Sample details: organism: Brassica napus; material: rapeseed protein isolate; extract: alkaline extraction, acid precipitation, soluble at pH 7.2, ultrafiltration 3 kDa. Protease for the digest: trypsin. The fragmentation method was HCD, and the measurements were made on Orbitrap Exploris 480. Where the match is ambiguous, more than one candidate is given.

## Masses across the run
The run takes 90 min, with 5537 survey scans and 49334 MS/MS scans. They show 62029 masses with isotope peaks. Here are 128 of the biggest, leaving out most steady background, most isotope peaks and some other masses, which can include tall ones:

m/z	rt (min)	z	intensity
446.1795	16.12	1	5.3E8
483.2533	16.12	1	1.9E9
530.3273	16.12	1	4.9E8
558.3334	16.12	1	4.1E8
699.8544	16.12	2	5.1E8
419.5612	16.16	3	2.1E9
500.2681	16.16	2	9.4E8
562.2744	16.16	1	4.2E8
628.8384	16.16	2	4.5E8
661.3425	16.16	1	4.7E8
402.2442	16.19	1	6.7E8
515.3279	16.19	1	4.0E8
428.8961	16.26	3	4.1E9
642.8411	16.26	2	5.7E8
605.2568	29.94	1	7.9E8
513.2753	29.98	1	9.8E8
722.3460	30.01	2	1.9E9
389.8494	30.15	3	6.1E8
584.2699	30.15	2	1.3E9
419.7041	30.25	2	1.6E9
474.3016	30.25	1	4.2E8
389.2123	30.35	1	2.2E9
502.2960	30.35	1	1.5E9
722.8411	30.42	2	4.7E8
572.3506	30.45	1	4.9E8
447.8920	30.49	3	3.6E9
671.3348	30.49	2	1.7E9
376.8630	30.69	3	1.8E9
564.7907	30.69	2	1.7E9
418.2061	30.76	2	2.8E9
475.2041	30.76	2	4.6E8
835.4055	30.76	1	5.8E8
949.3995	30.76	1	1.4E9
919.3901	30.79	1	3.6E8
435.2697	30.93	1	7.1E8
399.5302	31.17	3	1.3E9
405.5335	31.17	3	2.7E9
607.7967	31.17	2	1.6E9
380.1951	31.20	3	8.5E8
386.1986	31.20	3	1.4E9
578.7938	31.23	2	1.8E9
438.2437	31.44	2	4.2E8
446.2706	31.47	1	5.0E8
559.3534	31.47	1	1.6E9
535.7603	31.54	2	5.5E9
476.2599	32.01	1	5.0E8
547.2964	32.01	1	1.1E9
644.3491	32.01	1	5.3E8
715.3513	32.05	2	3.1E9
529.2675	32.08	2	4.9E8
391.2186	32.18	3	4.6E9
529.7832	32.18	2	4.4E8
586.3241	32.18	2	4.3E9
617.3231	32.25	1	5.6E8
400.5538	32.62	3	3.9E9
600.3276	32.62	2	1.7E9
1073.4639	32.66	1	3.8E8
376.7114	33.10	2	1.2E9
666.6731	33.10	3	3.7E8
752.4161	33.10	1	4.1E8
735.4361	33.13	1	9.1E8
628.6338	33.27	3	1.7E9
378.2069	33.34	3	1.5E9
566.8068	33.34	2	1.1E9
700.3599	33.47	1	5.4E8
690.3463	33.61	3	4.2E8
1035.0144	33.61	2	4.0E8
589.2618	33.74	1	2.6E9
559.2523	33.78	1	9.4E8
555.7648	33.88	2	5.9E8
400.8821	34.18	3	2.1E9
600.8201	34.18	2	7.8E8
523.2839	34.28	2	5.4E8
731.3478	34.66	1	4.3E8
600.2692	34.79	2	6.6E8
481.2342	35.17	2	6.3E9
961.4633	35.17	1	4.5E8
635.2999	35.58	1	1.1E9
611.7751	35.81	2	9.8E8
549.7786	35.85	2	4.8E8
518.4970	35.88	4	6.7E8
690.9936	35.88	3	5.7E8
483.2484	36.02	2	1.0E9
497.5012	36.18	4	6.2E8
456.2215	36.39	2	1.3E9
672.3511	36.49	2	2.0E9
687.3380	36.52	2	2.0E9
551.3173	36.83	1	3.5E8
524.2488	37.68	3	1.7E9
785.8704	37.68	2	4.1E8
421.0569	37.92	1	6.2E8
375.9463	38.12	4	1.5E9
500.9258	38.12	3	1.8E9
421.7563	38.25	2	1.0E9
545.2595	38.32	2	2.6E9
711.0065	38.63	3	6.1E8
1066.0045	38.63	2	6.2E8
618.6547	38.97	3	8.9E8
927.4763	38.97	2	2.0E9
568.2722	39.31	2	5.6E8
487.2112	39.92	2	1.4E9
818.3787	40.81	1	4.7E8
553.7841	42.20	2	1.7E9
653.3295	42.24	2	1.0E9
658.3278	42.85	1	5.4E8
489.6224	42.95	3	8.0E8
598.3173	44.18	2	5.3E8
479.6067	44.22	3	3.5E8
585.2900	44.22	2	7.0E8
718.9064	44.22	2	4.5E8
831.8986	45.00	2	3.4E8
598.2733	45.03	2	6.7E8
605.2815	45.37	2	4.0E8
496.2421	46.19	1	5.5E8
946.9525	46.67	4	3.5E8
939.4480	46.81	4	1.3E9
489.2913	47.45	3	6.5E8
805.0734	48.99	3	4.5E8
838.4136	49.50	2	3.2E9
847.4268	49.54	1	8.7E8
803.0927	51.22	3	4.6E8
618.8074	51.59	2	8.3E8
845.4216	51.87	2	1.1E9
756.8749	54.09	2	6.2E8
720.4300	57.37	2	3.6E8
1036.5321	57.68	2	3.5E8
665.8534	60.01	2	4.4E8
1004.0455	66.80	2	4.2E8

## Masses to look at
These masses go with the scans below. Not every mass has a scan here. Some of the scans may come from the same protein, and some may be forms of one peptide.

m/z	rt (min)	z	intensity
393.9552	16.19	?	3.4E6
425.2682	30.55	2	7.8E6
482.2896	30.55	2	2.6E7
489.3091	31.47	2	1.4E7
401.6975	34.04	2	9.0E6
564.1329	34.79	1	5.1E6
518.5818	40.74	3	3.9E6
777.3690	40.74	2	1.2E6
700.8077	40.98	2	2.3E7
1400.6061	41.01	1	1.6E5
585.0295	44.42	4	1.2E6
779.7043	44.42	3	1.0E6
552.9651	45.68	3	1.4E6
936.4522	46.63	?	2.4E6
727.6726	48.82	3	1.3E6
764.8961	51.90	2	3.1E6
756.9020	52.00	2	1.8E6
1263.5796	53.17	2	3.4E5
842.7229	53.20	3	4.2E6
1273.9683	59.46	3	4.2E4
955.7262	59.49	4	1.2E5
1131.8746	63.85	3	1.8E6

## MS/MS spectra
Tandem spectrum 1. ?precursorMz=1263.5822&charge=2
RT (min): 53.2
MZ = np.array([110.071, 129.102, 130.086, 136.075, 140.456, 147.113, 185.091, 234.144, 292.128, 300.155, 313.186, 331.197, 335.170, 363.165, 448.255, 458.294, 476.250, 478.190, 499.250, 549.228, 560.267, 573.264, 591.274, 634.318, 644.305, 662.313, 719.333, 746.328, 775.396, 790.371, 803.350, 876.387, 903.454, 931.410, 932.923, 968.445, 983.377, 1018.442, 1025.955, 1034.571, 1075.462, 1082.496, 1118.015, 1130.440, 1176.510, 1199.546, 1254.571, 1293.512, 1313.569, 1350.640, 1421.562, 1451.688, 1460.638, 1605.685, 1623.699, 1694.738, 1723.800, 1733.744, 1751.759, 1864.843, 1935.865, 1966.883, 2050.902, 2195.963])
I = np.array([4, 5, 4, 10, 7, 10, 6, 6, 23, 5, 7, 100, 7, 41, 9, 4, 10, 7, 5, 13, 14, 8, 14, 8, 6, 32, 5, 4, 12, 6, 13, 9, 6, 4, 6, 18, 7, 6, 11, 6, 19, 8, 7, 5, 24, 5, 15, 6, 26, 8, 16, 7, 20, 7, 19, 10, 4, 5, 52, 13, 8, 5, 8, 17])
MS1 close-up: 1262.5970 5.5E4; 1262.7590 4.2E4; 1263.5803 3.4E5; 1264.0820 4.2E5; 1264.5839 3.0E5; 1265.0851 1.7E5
Candidate: AGYAIDAIGAYFHTGSQGGEGGDPSK (confident)
From: Jacalin-type lectin domain-containing protein (HID58_070512, A0ABQ7YZ06)
Assigned peaks:
110.07	imm. H
129.10	y1-18
130.09	y1-17
136.08	imm. Y
147.11	y1
185.09	PS internal
234.14	y2
292.13	b3
300.16	AID internal
313.19	y3-18
331.20	y3
335.17	a4
363.17	b4
448.26	a5
476.25	b5
560.27	y6
573.26	b6-18
591.27	b6
634.32	a7
644.31	b7-18
662.31	b7
746.33	y8
775.40	b8
803.35	y9
876.39	y18^2
903.45	b10
931.41	y10
932.92	y19^2
968.45	y20^2
1018.44	y11
1025.96	y21^2
1075.46	y12
1082.50	y22^2
1118.02	y23^2
1176.51	y13
1199.55	y24^2
1254.57	p-18^2
1313.57	y14
1350.64	b13
1451.69	b14
1460.64	y15
1605.69	y16-18
1623.70	y16
1694.74	y17
1723.80	b17
1733.74	y18-18
1751.76	y18
1864.84	y19
1935.87	y20
1966.88	b20
2050.90	y21
2195.96	b23

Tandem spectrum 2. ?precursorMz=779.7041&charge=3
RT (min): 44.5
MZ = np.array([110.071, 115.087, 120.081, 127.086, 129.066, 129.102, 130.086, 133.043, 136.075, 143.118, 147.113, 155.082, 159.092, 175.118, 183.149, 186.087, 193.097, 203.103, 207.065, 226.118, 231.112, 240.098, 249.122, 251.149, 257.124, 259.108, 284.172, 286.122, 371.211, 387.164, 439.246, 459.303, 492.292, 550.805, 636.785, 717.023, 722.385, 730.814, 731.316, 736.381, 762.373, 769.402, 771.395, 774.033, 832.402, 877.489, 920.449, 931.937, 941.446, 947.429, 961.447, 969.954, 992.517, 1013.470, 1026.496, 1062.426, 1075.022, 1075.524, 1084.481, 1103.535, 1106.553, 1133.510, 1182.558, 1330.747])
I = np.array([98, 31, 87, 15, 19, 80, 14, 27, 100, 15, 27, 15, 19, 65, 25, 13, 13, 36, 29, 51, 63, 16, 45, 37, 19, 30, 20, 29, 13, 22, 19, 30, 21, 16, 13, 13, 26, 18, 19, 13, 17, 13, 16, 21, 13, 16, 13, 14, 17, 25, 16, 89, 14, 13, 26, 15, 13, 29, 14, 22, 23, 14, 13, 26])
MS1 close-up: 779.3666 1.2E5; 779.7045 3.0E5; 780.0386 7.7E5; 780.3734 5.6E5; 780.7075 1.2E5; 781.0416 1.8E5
Candidate: MGPLGGDRGNEFNDVGFDGVKR (confident)
From: Jacalin-type lectin domain-containing protein (HID58_070512, A0ABQ7YZ06)
Assigned peaks:
120.08	imm. F
175.12	y1
286.12	b3
439.25	y8^2
459.30	y4
717.02	y20^3
730.81	b14^2
731.32	b14^2+i
774.03	p-17^3
877.49	y8
941.45	y17^2
961.45	y18-17^2
969.95	y18^2
992.52	y9
1026.50	y19^2
1075.02	y20^2
1075.52	y20^2+i
1084.48	b11
1103.54	y21^2
1106.55	y10

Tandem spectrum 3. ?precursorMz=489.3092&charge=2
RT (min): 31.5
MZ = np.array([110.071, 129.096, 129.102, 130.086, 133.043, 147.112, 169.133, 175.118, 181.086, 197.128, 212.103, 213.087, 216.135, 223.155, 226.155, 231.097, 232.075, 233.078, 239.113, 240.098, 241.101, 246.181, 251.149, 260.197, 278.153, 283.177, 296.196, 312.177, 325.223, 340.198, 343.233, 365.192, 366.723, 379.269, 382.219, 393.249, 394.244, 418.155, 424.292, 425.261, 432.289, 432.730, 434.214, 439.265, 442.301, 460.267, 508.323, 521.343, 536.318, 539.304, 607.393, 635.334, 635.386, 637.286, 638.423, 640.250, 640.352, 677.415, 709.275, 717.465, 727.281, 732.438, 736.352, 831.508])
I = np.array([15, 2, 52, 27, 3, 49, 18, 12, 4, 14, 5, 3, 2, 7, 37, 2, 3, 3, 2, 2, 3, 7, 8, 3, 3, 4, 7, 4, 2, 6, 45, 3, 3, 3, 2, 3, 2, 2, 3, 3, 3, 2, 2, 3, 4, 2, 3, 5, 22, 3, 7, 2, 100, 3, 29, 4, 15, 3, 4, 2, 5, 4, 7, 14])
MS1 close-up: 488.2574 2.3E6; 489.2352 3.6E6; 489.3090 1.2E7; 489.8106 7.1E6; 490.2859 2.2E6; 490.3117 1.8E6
Candidate: GGPKPVVPVK (confident)
From: Jacalin-type lectin domain-containing protein (HID58_070512, A0ABQ7YZ06)
Assigned peaks:
129.10	y1-18
130.09	y1-17
147.11	y1
169.13	PV-28 internal
197.13	PV internal
212.10	b3
226.16	PK internal
246.18	y2
283.18	GPK internal
296.20	PVV internal
325.22	y3-18
340.20	b4
343.23	y3
366.72	b8^2
393.25	PVVP internal
424.29	y4-18
432.29	y8^2
442.30	y4
508.32	a6
521.34	PKPVV internal
536.32	b6
607.39	a7
635.39	b7
638.42	y6
732.44	b8
831.51	b9

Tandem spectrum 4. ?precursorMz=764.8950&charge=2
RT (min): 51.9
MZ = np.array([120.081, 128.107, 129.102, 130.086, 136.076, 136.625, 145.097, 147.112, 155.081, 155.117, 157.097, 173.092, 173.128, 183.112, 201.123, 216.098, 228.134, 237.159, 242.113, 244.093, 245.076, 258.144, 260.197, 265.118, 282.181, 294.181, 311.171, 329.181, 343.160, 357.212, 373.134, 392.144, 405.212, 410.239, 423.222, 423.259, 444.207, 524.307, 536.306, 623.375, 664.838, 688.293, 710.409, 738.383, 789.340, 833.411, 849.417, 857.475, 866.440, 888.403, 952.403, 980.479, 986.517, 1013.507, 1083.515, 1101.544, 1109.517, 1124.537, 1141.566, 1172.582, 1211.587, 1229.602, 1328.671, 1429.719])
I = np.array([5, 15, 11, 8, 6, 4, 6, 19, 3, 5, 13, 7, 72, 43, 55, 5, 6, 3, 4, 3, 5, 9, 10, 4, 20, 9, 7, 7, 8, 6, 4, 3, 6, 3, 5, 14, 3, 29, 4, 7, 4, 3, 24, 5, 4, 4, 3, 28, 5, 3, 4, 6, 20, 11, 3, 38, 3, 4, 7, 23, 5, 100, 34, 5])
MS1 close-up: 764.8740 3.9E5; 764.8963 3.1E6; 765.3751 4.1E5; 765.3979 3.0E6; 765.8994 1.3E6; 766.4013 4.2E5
Candidate: VTVGADEFSVTYIK (possible); or VTVGADEFSVTYLK (possible)
From: Jacalin-type lectin domain-containing protein (HID58_070512, A0ABQ7YZ06)
Assigned peaks, assuming the first:
120.08	imm. F
129.10	y1-18
130.09	y1-17
136.08	imm. Y
147.11	y1
157.10	VG internal
173.13	a2
183.11	b2-18
201.12	b2
228.13	VGA internal
244.09	GAD internal
245.08	DE internal
258.14	TVG internal
260.20	y2
265.12	TY internal
282.18	b3-18
329.18	TVGA internal
343.16	VGAD internal
357.21	b4
373.13	GADE internal
392.14	DEF internal
410.24	b5-18
423.26	y3
524.31	y4
623.38	y5
664.84	y12^2
710.41	y6
857.48	y7
888.40	b9-18
986.52	y8
1101.54	y9
1172.58	y10
1211.59	y11-18
1229.60	y11
1328.67	y12
1429.72	y13

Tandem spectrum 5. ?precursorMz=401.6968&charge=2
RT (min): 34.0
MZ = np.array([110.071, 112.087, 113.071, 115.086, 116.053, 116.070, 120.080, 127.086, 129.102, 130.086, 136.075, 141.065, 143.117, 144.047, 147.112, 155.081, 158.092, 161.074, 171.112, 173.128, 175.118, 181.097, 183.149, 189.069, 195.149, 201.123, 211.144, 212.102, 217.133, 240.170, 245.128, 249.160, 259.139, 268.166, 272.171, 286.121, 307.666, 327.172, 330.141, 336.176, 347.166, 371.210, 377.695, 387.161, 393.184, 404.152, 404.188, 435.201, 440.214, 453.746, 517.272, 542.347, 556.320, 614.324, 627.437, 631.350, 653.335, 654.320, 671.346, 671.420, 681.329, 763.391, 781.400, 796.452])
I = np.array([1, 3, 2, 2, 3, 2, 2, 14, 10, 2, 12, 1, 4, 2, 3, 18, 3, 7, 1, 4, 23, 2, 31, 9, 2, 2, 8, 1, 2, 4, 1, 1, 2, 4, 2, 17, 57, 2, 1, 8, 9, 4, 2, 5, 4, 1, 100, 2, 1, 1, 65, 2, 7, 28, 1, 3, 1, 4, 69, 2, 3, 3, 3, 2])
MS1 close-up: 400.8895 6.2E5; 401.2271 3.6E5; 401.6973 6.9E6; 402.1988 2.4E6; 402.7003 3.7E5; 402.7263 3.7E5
Compared with scan 2, the neutral mass is about 1534.71 Da lighter. Recurring here: that scan's b3 and y1. Moved by the same mass, divided by the ion's charge: scan 2's y19^2 to 259.14 (y5^2 here), y20^2 to 307.67 (y6^2 here), y21^2 to 336.18 (y7^2 here).
Candidate: MGPLGGDR (confident)
From: Jacalin-type lectin domain-containing protein (HID58_070512, A0ABQ7YZ06)
Assigned peaks:
112.09	imm. R-17
127.09	GP-28 internal
143.12	LG-28 internal
155.08	GP internal
158.09	y1-17
161.07	a2
171.11	LG internal
175.12	y1
183.15	PL-28 internal
189.07	b2
211.14	PL internal
259.14	y5^2
268.17	GPL internal
286.12	b3
307.67	y6^2
327.17	y7-18^2
330.14	y3-17
336.18	y7^2
347.17	y3
387.16	y4-17
393.18	p-17^2
404.19	y4
440.21	PLGGD internal
517.27	y5
614.32	y6
653.34	y7-18
654.32	y7-17
671.35	y7

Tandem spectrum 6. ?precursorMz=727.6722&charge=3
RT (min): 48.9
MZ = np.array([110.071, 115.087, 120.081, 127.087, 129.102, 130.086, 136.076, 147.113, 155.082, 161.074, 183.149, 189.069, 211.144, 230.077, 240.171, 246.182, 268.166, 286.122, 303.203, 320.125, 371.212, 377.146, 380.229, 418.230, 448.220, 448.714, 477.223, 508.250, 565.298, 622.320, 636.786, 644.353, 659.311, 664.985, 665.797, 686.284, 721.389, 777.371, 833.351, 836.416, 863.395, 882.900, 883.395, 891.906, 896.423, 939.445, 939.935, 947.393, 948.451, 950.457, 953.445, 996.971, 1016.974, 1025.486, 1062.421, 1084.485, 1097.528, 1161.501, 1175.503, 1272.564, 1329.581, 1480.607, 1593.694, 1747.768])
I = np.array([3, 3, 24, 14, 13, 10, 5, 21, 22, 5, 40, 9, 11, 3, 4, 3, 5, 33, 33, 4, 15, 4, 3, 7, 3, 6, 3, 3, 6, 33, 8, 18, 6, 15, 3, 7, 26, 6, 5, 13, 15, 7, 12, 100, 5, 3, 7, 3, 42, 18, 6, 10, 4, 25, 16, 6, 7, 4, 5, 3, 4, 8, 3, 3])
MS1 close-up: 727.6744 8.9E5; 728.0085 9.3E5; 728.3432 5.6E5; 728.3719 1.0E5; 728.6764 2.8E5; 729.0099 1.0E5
Against scan 2, the neutral mass is about 156.10 Da lighter. Recurring here: that scan's b3 and b11. Shifted by that mass, divided by the ion's charge: scan 2's y4 to 303.20 (y3 here), y8 to 721.39 (y7 here), y9 to 836.42 (y8 here), y10 to 950.46 (y9 here), y17^2 to 863.40 (y16^2 here).
Candidate: MGPLGGDRGNEFNDVGFDGVK (confident)
From: Jacalin-type lectin domain-containing protein (HID58_070512, A0ABQ7YZ06)
Assigned peaks:
120.08	imm. F
127.09	GP-28 internal
129.10	y1-18
130.09	y1-17
147.11	y1
155.08	GP internal
161.07	a2
183.15	PL-28 internal
189.07	b2
211.14	PL internal
230.08	ND internal
246.18	y2
268.17	GPL internal
286.12	b3
303.20	y3
320.13	GFD internal
377.15	FND internal
418.23	y4
565.30	y5
622.32	y6
664.99	y19^3
721.39	y7
777.37	y14^2
836.42	y8
863.40	y16^2
882.90	y17-18^2
883.40	y17-17^2
891.91	y17^2
939.45	y18-18^2
939.94	y18-17^2
948.45	y18^2
950.46	y9
996.97	y19^2
1016.97	y20-17^2
1025.49	y20^2
1084.49	b11
1097.53	y10

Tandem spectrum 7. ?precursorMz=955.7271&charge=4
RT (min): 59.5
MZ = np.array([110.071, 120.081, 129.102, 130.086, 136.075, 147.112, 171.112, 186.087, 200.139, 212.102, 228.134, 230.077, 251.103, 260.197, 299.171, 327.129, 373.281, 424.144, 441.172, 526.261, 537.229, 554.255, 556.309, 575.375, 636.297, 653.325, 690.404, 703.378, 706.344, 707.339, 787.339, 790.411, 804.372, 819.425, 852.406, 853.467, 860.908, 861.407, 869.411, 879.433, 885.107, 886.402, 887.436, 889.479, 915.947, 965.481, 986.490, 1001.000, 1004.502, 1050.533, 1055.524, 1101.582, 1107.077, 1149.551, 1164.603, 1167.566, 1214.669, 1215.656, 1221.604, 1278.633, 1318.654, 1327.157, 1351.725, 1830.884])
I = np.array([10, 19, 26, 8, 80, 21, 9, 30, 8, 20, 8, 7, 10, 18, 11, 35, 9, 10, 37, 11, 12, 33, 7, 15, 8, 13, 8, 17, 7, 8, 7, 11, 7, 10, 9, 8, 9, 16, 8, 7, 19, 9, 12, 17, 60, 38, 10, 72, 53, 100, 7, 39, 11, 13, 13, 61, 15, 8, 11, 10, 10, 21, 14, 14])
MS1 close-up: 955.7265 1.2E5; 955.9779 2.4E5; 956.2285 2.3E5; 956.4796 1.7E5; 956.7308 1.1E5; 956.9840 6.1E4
Candidate: GQLKEFSVDYPNDNIVAVGGSYDHIFTYDTTLIK (confident)
From: Jacalin-type lectin domain-containing protein (HID58_070512, A0ABQ7YZ06)
Assigned peaks:
110.07	imm. H
120.08	imm. F
129.10	y1-18
130.09	y1-17
136.08	imm. Y
147.11	y1
171.11	VA internal
186.09	b2
200.14	NI-28 internal
212.10	PN internal
228.13	NI internal
230.08	ND internal
251.10	SY internal
260.20	y2
299.17	b3
327.13	PND internal
373.28	y3
441.17	PNDN internal
554.26	PNDNI internal
556.31	b5
575.38	y5
653.33	PNDNIV internal
690.40	y6
703.38	b6
790.41	b7
804.37	b14^2
852.41	b15-17^2
853.47	y7
860.91	b15^2
861.41	b15^2+i
869.41	b24^3
885.11	y24^3
887.44	y15^2
889.48	b8
915.95	y16^2
965.48	y17^2
986.49	b9-18
1001.00	y18^2
1004.50	b9
1050.53	y19^2
1101.58	y9
1107.08	y20^2
1149.55	b10-18
1167.57	b10
1214.67	y10
1221.60	y22^2
1278.63	y23^2
1318.65	y24-17^2
1327.16	y24^2
1351.73	y11
1830.88	y16

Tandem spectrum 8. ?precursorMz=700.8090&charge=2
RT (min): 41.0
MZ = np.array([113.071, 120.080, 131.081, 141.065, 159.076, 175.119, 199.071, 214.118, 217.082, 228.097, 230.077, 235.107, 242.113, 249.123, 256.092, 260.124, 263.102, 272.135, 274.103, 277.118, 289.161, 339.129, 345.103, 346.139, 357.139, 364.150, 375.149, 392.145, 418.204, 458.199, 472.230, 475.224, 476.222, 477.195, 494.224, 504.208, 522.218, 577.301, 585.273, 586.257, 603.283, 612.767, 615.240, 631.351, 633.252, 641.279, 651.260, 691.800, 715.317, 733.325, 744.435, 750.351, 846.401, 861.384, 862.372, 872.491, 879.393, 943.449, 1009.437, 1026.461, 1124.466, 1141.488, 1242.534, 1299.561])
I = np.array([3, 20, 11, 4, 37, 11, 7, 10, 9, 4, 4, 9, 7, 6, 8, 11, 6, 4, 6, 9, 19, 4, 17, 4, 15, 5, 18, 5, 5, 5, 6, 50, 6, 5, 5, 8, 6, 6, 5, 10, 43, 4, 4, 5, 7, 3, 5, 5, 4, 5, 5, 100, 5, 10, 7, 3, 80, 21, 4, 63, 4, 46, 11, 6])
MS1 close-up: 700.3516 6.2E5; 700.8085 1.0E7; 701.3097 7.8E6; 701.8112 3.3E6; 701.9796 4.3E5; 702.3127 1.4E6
Candidate: TGTDFEFQGENR (confident)
From: Jacalin-type lectin domain-containing protein (HID58_070512, A0ABQ7YZ06)
Assigned peaks:
120.08	imm. F
131.08	a2
141.07	b2-18
159.08	b2
175.12	y1
199.07	TD-18 internal
217.08	TD internal
235.11	DF-28 internal
242.11	b3-18
249.12	FE-28 internal
256.09	GTD-18 internal
260.12	b3
263.10	DF internal
272.14	y2-17
274.10	GTD internal
277.12	FE internal
289.16	y2
346.14	TDF-18 internal
357.14	b4-18
364.15	TDF internal
375.15	b4
392.15	DFE internal
418.20	y3
458.20	y4-17
475.22	y4
494.22	a5
504.21	b5-18
522.22	b5
585.27	y5-18
586.26	y5-17
603.28	y5
612.77	y10-18^2
633.25	b6-18
641.28	y11-18^2
651.26	b6
691.80	p-18^2
733.33	y6-17
750.35	y6
861.38	y7-18
862.37	y7-17
879.39	y7
1009.44	y8-17
1026.46	y8
1124.47	y9-17
1141.49	y9
1242.53	y10
1299.56	y11
Apparently also in the isolation window: DGGDIPPGDPTTMK (2+, m/z 700.82): b3 230.08, b4 345.10, y5 577.30, y8 846.40, y9 943.45

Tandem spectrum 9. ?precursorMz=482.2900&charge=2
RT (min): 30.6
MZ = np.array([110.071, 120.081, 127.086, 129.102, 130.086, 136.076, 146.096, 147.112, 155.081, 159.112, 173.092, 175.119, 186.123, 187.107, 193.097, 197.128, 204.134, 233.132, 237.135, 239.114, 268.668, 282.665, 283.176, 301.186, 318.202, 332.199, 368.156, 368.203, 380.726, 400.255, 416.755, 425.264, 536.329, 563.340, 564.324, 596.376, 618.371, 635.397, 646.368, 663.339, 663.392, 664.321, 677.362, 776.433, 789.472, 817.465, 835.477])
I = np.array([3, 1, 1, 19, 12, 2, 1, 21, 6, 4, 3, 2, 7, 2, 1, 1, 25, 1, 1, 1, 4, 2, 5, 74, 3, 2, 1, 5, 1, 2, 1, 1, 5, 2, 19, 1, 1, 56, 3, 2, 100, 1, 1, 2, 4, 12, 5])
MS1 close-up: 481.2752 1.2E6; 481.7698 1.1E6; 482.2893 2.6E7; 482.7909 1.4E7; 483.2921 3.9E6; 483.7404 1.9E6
Candidate: GGPRPVVPGK (confident)
From: Jacalin-type lectin domain-containing protein (HID58_070512, A0ABQ7YZ06)
Assigned peaks:
127.09	GP-28 internal
129.10	y1-18
130.09	y1-17
147.11	y1
155.08	GP internal
186.12	y2-18
187.11	y2-17
197.13	PV internal
204.13	y2
233.13	b5^2
282.67	b6^2
283.18	y3-18
301.19	y3
332.20	b7^2
368.20	b4
380.73	b8^2
400.26	y4
416.76	y8-17^2
425.26	y8^2
536.33	a6
564.32	b6
596.38	y6
635.40	a7
646.37	b7-17
663.39	b7
789.47	a9
817.47	b9

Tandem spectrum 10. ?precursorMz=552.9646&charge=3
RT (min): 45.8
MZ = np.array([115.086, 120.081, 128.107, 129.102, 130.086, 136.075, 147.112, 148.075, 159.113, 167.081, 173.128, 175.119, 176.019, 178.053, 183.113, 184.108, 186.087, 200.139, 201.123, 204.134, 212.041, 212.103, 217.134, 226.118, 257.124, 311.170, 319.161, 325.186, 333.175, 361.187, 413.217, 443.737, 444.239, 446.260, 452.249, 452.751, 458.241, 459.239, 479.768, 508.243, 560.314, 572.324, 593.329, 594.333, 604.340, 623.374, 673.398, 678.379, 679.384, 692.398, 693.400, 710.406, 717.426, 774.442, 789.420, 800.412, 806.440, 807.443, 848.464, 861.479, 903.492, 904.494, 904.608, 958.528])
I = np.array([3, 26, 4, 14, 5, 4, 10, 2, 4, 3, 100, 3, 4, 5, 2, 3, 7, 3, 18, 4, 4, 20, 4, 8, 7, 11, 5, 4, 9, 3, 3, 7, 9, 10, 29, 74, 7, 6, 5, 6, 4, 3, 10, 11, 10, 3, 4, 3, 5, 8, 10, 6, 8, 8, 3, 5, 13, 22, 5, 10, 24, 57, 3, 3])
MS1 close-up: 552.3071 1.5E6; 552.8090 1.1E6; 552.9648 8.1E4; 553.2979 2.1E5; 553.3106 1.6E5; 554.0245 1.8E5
Candidate: KVTVGADEFSVTYIK (possible); or KVTVGADEFSVTYLK (possible)
From: Jacalin-type lectin domain-containing protein (HID58_070512, A0ABQ7YZ06)
Assigned peaks, assuming the first:
120.08	imm. F
129.10	y1-18
130.09	y1-17
136.08	imm. Y
147.11	y1
623.37	y5
692.40	y6-18
710.41	y6
800.41	b8

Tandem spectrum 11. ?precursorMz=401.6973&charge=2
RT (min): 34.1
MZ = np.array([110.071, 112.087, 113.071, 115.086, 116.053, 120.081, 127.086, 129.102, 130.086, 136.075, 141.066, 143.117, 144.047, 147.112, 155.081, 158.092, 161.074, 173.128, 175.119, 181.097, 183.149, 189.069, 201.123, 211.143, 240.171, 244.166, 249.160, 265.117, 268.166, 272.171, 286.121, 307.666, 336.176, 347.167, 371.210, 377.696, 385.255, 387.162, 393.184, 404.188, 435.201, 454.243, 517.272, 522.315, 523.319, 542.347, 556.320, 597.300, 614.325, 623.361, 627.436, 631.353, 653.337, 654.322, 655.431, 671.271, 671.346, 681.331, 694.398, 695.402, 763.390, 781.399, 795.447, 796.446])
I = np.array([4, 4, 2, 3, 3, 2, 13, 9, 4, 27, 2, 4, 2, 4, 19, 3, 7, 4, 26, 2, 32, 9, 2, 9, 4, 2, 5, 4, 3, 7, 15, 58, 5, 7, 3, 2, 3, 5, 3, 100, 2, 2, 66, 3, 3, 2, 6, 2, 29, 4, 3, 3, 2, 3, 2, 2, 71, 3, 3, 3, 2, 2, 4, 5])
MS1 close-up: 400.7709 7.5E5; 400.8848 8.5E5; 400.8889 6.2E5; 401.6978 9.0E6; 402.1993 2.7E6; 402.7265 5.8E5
Same precursor as scan 5 and at about the same time. Shared peaks include that scan's y1, y3, y4, y5, y6, y6^2, y7 and y7^2.
Candidate: MGPLGGDR (confident)
From: Jacalin-type lectin domain-containing protein (HID58_070512, A0ABQ7YZ06)
Assigned peaks:
112.09	imm. R-17
127.09	GP-28 internal
155.08	GP internal
158.09	y1-17
161.07	a2
175.12	y1
183.15	PL-28 internal
189.07	b2
211.14	PL internal
268.17	GPL internal
286.12	b3
307.67	y6^2
336.18	y7^2
347.17	y3
387.16	y4-17
393.18	p-17^2
404.19	y4
517.27	y5
597.30	y6-17
614.33	y6
653.34	y7-18
654.32	y7-17
671.35	y7
Apparently also in the isolation window: IYQTATHLPR (3+, m/z 400.55): y2 272.17, y3 385.26, y4 522.32, y5 623.36, y6 694.40, y7 795.45

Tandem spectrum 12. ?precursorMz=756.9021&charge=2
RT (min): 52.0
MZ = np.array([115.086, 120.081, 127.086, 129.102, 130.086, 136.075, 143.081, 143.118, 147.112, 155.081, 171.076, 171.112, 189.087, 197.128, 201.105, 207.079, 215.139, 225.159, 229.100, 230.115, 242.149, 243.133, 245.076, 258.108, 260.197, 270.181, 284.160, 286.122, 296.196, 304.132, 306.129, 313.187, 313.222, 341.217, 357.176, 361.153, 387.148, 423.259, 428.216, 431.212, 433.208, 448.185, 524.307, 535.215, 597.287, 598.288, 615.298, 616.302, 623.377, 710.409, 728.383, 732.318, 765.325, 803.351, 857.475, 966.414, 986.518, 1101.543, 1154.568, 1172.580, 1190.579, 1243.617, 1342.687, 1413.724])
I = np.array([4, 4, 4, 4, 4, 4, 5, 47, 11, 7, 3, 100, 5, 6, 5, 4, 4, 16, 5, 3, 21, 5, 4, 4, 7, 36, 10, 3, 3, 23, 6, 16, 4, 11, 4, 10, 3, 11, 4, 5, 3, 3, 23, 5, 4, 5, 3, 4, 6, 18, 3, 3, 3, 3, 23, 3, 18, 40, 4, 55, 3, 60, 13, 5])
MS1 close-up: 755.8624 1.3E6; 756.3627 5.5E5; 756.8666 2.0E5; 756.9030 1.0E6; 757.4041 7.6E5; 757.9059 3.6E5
Candidate: VAVAADEFSVTYIK (confident)
From: Jacalin-type lectin domain-containing protein (HID58_070512, A0ABQ7YZ06)
Assigned peaks:
115.09	AA-28 internal
120.08	imm. F
129.10	y1-18
130.09	y1-17
136.08	imm. Y
143.08	AA internal
143.12	a2
147.11	y1
171.11	b2
242.15	AVA internal
245.08	DE internal
258.11	AAD internal
260.20	y2
270.18	b3
313.19	AVAA internal
313.22	a4
341.22	b4
357.18	VAAD internal
387.15	AADE internal
423.26	y3
524.31	y4
623.38	y5
710.41	y6
857.48	y7
986.52	y8
1101.54	y9
1154.57	y10-18
1172.58	y10
1243.62	y11
1342.69	y12
1413.72	y13

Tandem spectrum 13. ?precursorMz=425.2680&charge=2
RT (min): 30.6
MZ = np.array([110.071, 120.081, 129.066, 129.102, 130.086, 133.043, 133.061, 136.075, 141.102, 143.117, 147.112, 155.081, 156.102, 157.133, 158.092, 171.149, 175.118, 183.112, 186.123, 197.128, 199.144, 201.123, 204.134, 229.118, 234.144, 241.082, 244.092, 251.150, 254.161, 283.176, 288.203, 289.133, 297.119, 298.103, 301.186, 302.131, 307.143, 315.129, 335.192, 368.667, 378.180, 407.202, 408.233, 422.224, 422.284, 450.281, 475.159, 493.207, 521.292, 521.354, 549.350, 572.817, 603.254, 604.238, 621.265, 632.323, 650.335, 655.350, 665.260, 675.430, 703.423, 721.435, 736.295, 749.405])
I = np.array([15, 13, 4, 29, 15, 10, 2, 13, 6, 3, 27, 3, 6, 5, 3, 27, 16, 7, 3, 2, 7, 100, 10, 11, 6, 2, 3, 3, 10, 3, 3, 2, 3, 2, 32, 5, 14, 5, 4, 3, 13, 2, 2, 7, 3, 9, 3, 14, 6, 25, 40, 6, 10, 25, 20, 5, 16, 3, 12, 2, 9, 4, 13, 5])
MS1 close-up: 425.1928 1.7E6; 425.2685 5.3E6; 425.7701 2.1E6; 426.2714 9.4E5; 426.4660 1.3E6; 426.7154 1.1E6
Compared with scan 9, the neutral mass is about 114.04 Da lighter. The two peak together, so the shorter may have broken off the longer in the ion source. Recurring here: that scan's y1, y2 and y3. Moved by the same mass: that scan's b4 to 254.16 (b2 here), b6 to 450.28 (b4 here), b7 to 549.35 (b5 here), b9 to 703.42 (b7 here).
Candidate: PRPVVPGK (confident)
From: Jacalin-type lectin domain-containing protein (HID58_070512, A0ABQ7YZ06)
Assigned peaks:
129.10	y1-18
130.09	y1-17
147.11	y1
186.12	y2-18
204.13	y2
254.16	b2
283.18	y3-18
301.19	y3
422.28	a4
450.28	b4
521.35	a5
549.35	b5
675.43	a7
703.42	b7

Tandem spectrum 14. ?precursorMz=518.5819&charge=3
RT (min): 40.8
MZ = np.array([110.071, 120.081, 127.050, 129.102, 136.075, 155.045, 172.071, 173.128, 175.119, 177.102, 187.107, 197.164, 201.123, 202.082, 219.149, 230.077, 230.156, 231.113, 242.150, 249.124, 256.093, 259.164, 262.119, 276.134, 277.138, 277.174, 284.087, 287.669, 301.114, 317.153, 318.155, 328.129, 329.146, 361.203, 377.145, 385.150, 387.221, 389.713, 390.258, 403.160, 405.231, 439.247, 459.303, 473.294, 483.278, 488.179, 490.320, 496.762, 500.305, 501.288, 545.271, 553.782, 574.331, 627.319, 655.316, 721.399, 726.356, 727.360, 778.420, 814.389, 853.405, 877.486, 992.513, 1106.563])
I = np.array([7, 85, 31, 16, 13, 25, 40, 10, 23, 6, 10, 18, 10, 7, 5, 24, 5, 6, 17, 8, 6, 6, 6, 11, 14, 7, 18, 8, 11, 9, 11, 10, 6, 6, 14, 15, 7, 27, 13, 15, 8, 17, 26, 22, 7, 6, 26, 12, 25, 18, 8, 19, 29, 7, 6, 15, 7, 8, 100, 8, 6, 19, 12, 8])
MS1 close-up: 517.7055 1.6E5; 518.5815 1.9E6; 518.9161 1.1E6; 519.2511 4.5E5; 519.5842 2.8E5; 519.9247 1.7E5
Against scan 2, the neutral mass is about 783.37 Da lighter. Recurring here: scan 2's y1, y4, y8, y8^2, y9 and y10. Moved by the same mass: that scan's b11 to 301.11 (b3 here).
Candidate: GNEFNDVGFDGVKR (confident)
From: Jacalin-type lectin domain-containing protein (HID58_070512, A0ABQ7YZ06)
Assigned peaks:
120.08	imm. F
155.05	b2-17
172.07	b2
175.12	y1
202.08	ND-28 internal
230.08	ND internal
230.16	y4^2
262.12	FN internal
284.09	b3-17
287.67	y5^2
301.11	b3
329.15	NDV internal
361.20	y6^2
377.15	FND internal
389.71	y7^2
439.25	y8^2
459.30	y4
496.76	y9^2
545.27	y10-17^2
553.78	y10^2
574.33	y5
627.32	y11^2
721.40	y6
778.42	y7
877.49	y8
992.51	y9
1106.56	y10

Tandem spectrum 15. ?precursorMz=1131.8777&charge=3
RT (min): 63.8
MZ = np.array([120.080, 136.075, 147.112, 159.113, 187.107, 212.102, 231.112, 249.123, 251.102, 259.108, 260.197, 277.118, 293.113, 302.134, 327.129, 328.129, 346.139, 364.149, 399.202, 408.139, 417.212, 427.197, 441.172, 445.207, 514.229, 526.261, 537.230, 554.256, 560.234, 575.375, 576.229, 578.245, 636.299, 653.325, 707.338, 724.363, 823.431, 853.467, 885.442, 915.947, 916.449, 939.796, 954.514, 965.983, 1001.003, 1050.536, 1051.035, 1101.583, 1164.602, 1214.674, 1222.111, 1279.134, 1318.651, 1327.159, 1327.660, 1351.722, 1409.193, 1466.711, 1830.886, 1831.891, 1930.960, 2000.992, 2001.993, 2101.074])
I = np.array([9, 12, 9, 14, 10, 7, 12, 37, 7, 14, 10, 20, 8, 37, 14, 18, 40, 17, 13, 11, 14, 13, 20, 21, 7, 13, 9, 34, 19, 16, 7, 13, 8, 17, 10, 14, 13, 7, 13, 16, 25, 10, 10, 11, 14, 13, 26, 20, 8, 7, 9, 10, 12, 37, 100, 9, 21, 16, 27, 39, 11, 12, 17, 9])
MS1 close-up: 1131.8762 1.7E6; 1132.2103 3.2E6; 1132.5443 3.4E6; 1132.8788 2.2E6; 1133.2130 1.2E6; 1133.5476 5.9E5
Against scan 7, the neutral mass is about 426.27 Da lighter. Shared peaks include scan 7's y9, y10, y11, y16, y16^2, y18^2, y19^2 and y24^2. Shifted by that mass: scan 7's b6 to 277.12 (b2 here), b7 to 364.15 (b3 here), b9 to 578.25 (b5 here).
Candidate: EFSVDYPNDNIVAVGGSYDHIFTYDTTLIK (confident)
From: Jacalin-type lectin domain-containing protein (HID58_070512, A0ABQ7YZ06)
Assigned peaks:
120.08	imm. F
136.08	imm. Y
147.11	y1
249.12	a2
259.11	b2-18
260.20	y2
277.12	b2
302.13	SVD internal
327.13	PND internal
346.14	b3-18
364.15	b3
441.17	PNDN internal
445.21	b4-18
554.26	PNDNI internal
560.23	b5-18
575.38	y5
578.25	b5
653.33	PNDNIV internal
853.47	y7
915.95	y16^2
916.45	y16^2+i
954.51	y8
1001.00	y18^2
1050.54	y19^2
1051.04	y19^2+i
1101.58	y9
1214.67	y10
1318.65	y24-17^2
1327.16	y24^2
1327.66	y24^2+i
1351.72	y11
1830.89	y16
1831.89	y16+i
2000.99	y18
2001.99	y18+i

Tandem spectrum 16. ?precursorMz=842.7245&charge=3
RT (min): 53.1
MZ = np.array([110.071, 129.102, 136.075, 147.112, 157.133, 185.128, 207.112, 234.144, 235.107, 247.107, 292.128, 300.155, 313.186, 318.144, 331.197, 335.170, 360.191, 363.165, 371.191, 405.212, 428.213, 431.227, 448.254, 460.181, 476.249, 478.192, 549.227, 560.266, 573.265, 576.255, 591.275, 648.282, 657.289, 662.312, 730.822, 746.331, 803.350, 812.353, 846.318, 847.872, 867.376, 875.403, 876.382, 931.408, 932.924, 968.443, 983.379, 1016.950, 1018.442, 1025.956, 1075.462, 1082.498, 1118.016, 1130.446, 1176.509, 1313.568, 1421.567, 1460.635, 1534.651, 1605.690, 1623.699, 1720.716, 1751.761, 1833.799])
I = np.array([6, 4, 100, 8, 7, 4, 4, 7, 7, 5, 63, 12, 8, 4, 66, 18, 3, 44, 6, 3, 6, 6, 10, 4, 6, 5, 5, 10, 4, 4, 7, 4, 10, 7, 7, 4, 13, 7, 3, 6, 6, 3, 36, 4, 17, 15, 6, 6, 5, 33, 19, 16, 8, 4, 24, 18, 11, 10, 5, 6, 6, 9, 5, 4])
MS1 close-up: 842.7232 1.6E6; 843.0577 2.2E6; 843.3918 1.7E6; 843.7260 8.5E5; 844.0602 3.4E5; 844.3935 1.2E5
Same neutral mass as scan 1, at another charge and at about the same time. The peaks in common include scan 1's y16, y18, y18^2, y19^2, y20^2, y21^2, y22^2 and y23^2.
Candidate: AGYAIDAIGAYFHTGSQGGEGGDPSK (confident)
From: Jacalin-type lectin domain-containing protein (HID58_070512, A0ABQ7YZ06)
Assigned peaks:
110.07	imm. H
129.10	y1-18
136.08	imm. Y
147.11	y1
157.13	AI-28 internal
185.13	AI internal
207.11	YA-28 internal
234.14	y2
235.11	YA internal
292.13	b3
300.16	AID internal
313.19	y3-18
331.20	y3
335.17	a4
363.17	b4
371.19	AIDA internal
405.21	GYAI internal
428.21	y4-18
448.25	a5
476.25	b5
560.27	y6
573.27	b6-18
591.28	b6
648.28	y14-18^2
657.29	y14^2
662.31	b7
730.82	y15^2
746.33	y8
803.35	y9
812.35	y16^2
847.87	y17^2
867.38	y18-18^2
876.38	y18^2
931.41	y10
932.92	y19^2
968.44	y20^2
1016.95	y21-18^2
1018.44	y11
1025.96	y21^2
1075.46	y12
1082.50	y22^2
1118.02	y23^2
1176.51	y13
1313.57	y14
1460.64	y15
1605.69	y16-18
1623.70	y16
1751.76	y18

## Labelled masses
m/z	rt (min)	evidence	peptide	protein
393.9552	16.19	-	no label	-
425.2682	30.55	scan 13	PRPVVPGK	Jacalin-type lectin domain-containing protein (A0ABQ7YZ06)
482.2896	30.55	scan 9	GGPRPVVPGK	Jacalin-type lectin domain-containing protein (A0ABQ7YZ06)
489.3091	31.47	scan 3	GGPKPVVPVK	Jacalin-type lectin domain-containing protein (A0ABQ7YZ06)
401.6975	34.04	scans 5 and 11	MGPLGGDR	Jacalin-type lectin domain-containing protein (A0ABQ7YZ06)
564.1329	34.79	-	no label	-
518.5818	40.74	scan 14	GNEFNDVGFDGVKR	Jacalin-type lectin domain-containing protein (A0ABQ7YZ06)
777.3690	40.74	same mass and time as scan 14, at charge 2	GNEFNDVGFDGVKR	Jacalin-type lectin domain-containing protein (A0ABQ7YZ06)
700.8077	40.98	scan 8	TGTDFEFQGENR	Jacalin-type lectin domain-containing protein (A0ABQ7YZ06)
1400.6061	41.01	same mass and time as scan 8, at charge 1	TGTDFEFQGENR	Jacalin-type lectin domain-containing protein (A0ABQ7YZ06)
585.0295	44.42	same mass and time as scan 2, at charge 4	MGPLGGDRGNEFNDVGFDGVKR	Jacalin-type lectin domain-containing protein (A0ABQ7YZ06)
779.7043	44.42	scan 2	MGPLGGDRGNEFNDVGFDGVKR	Jacalin-type lectin domain-containing protein (A0ABQ7YZ06)
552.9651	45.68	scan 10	KVTVGADEFSVTYIK (I or L uncertain)	Jacalin-type lectin domain-containing protein (A0ABQ7YZ06)
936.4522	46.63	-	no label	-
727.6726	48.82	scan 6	MGPLGGDRGNEFNDVGFDGVK	Jacalin-type lectin domain-containing protein (A0ABQ7YZ06)
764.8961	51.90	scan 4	VTVGADEFSVTYIK (I or L uncertain)	Jacalin-type lectin domain-containing protein (A0ABQ7YZ06)
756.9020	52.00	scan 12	VAVAADEFSVTYIK	Jacalin-type lectin domain-containing protein (A0ABQ7YZ06)
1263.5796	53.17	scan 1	AGYAIDAIGAYFHTGSQGGEGGDPSK	Jacalin-type lectin domain-containing protein (A0ABQ7YZ06)
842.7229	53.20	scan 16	AGYAIDAIGAYFHTGSQGGEGGDPSK	Jacalin-type lectin domain-containing protein (A0ABQ7YZ06)
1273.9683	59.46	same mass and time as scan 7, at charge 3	GQLKEFSVDYPNDNIVAVGGSYDHIFTYDTTLIK	Jacalin-type lectin domain-containing protein (A0ABQ7YZ06)
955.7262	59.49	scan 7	GQLKEFSVDYPNDNIVAVGGSYDHIFTYDTTLIK	Jacalin-type lectin domain-containing protein (A0ABQ7YZ06)
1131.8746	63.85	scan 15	EFSVDYPNDNIVAVGGSYDHIFTYDTTLIK	Jacalin-type lectin domain-containing protein (A0ABQ7YZ06)

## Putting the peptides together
- Scans 1, 2, 3, 4, 5, 6, 7, 8, 9, 10, 11, 12, 13, 14, 15 and 16: 14 peptides of Jacalin-type lectin domain-containing protein (HID58_070512, A0ABQ7YZ06). These scans cover residues 437-446, 468-482, 501-534, 553-564 and 574-645 of its 956 residues.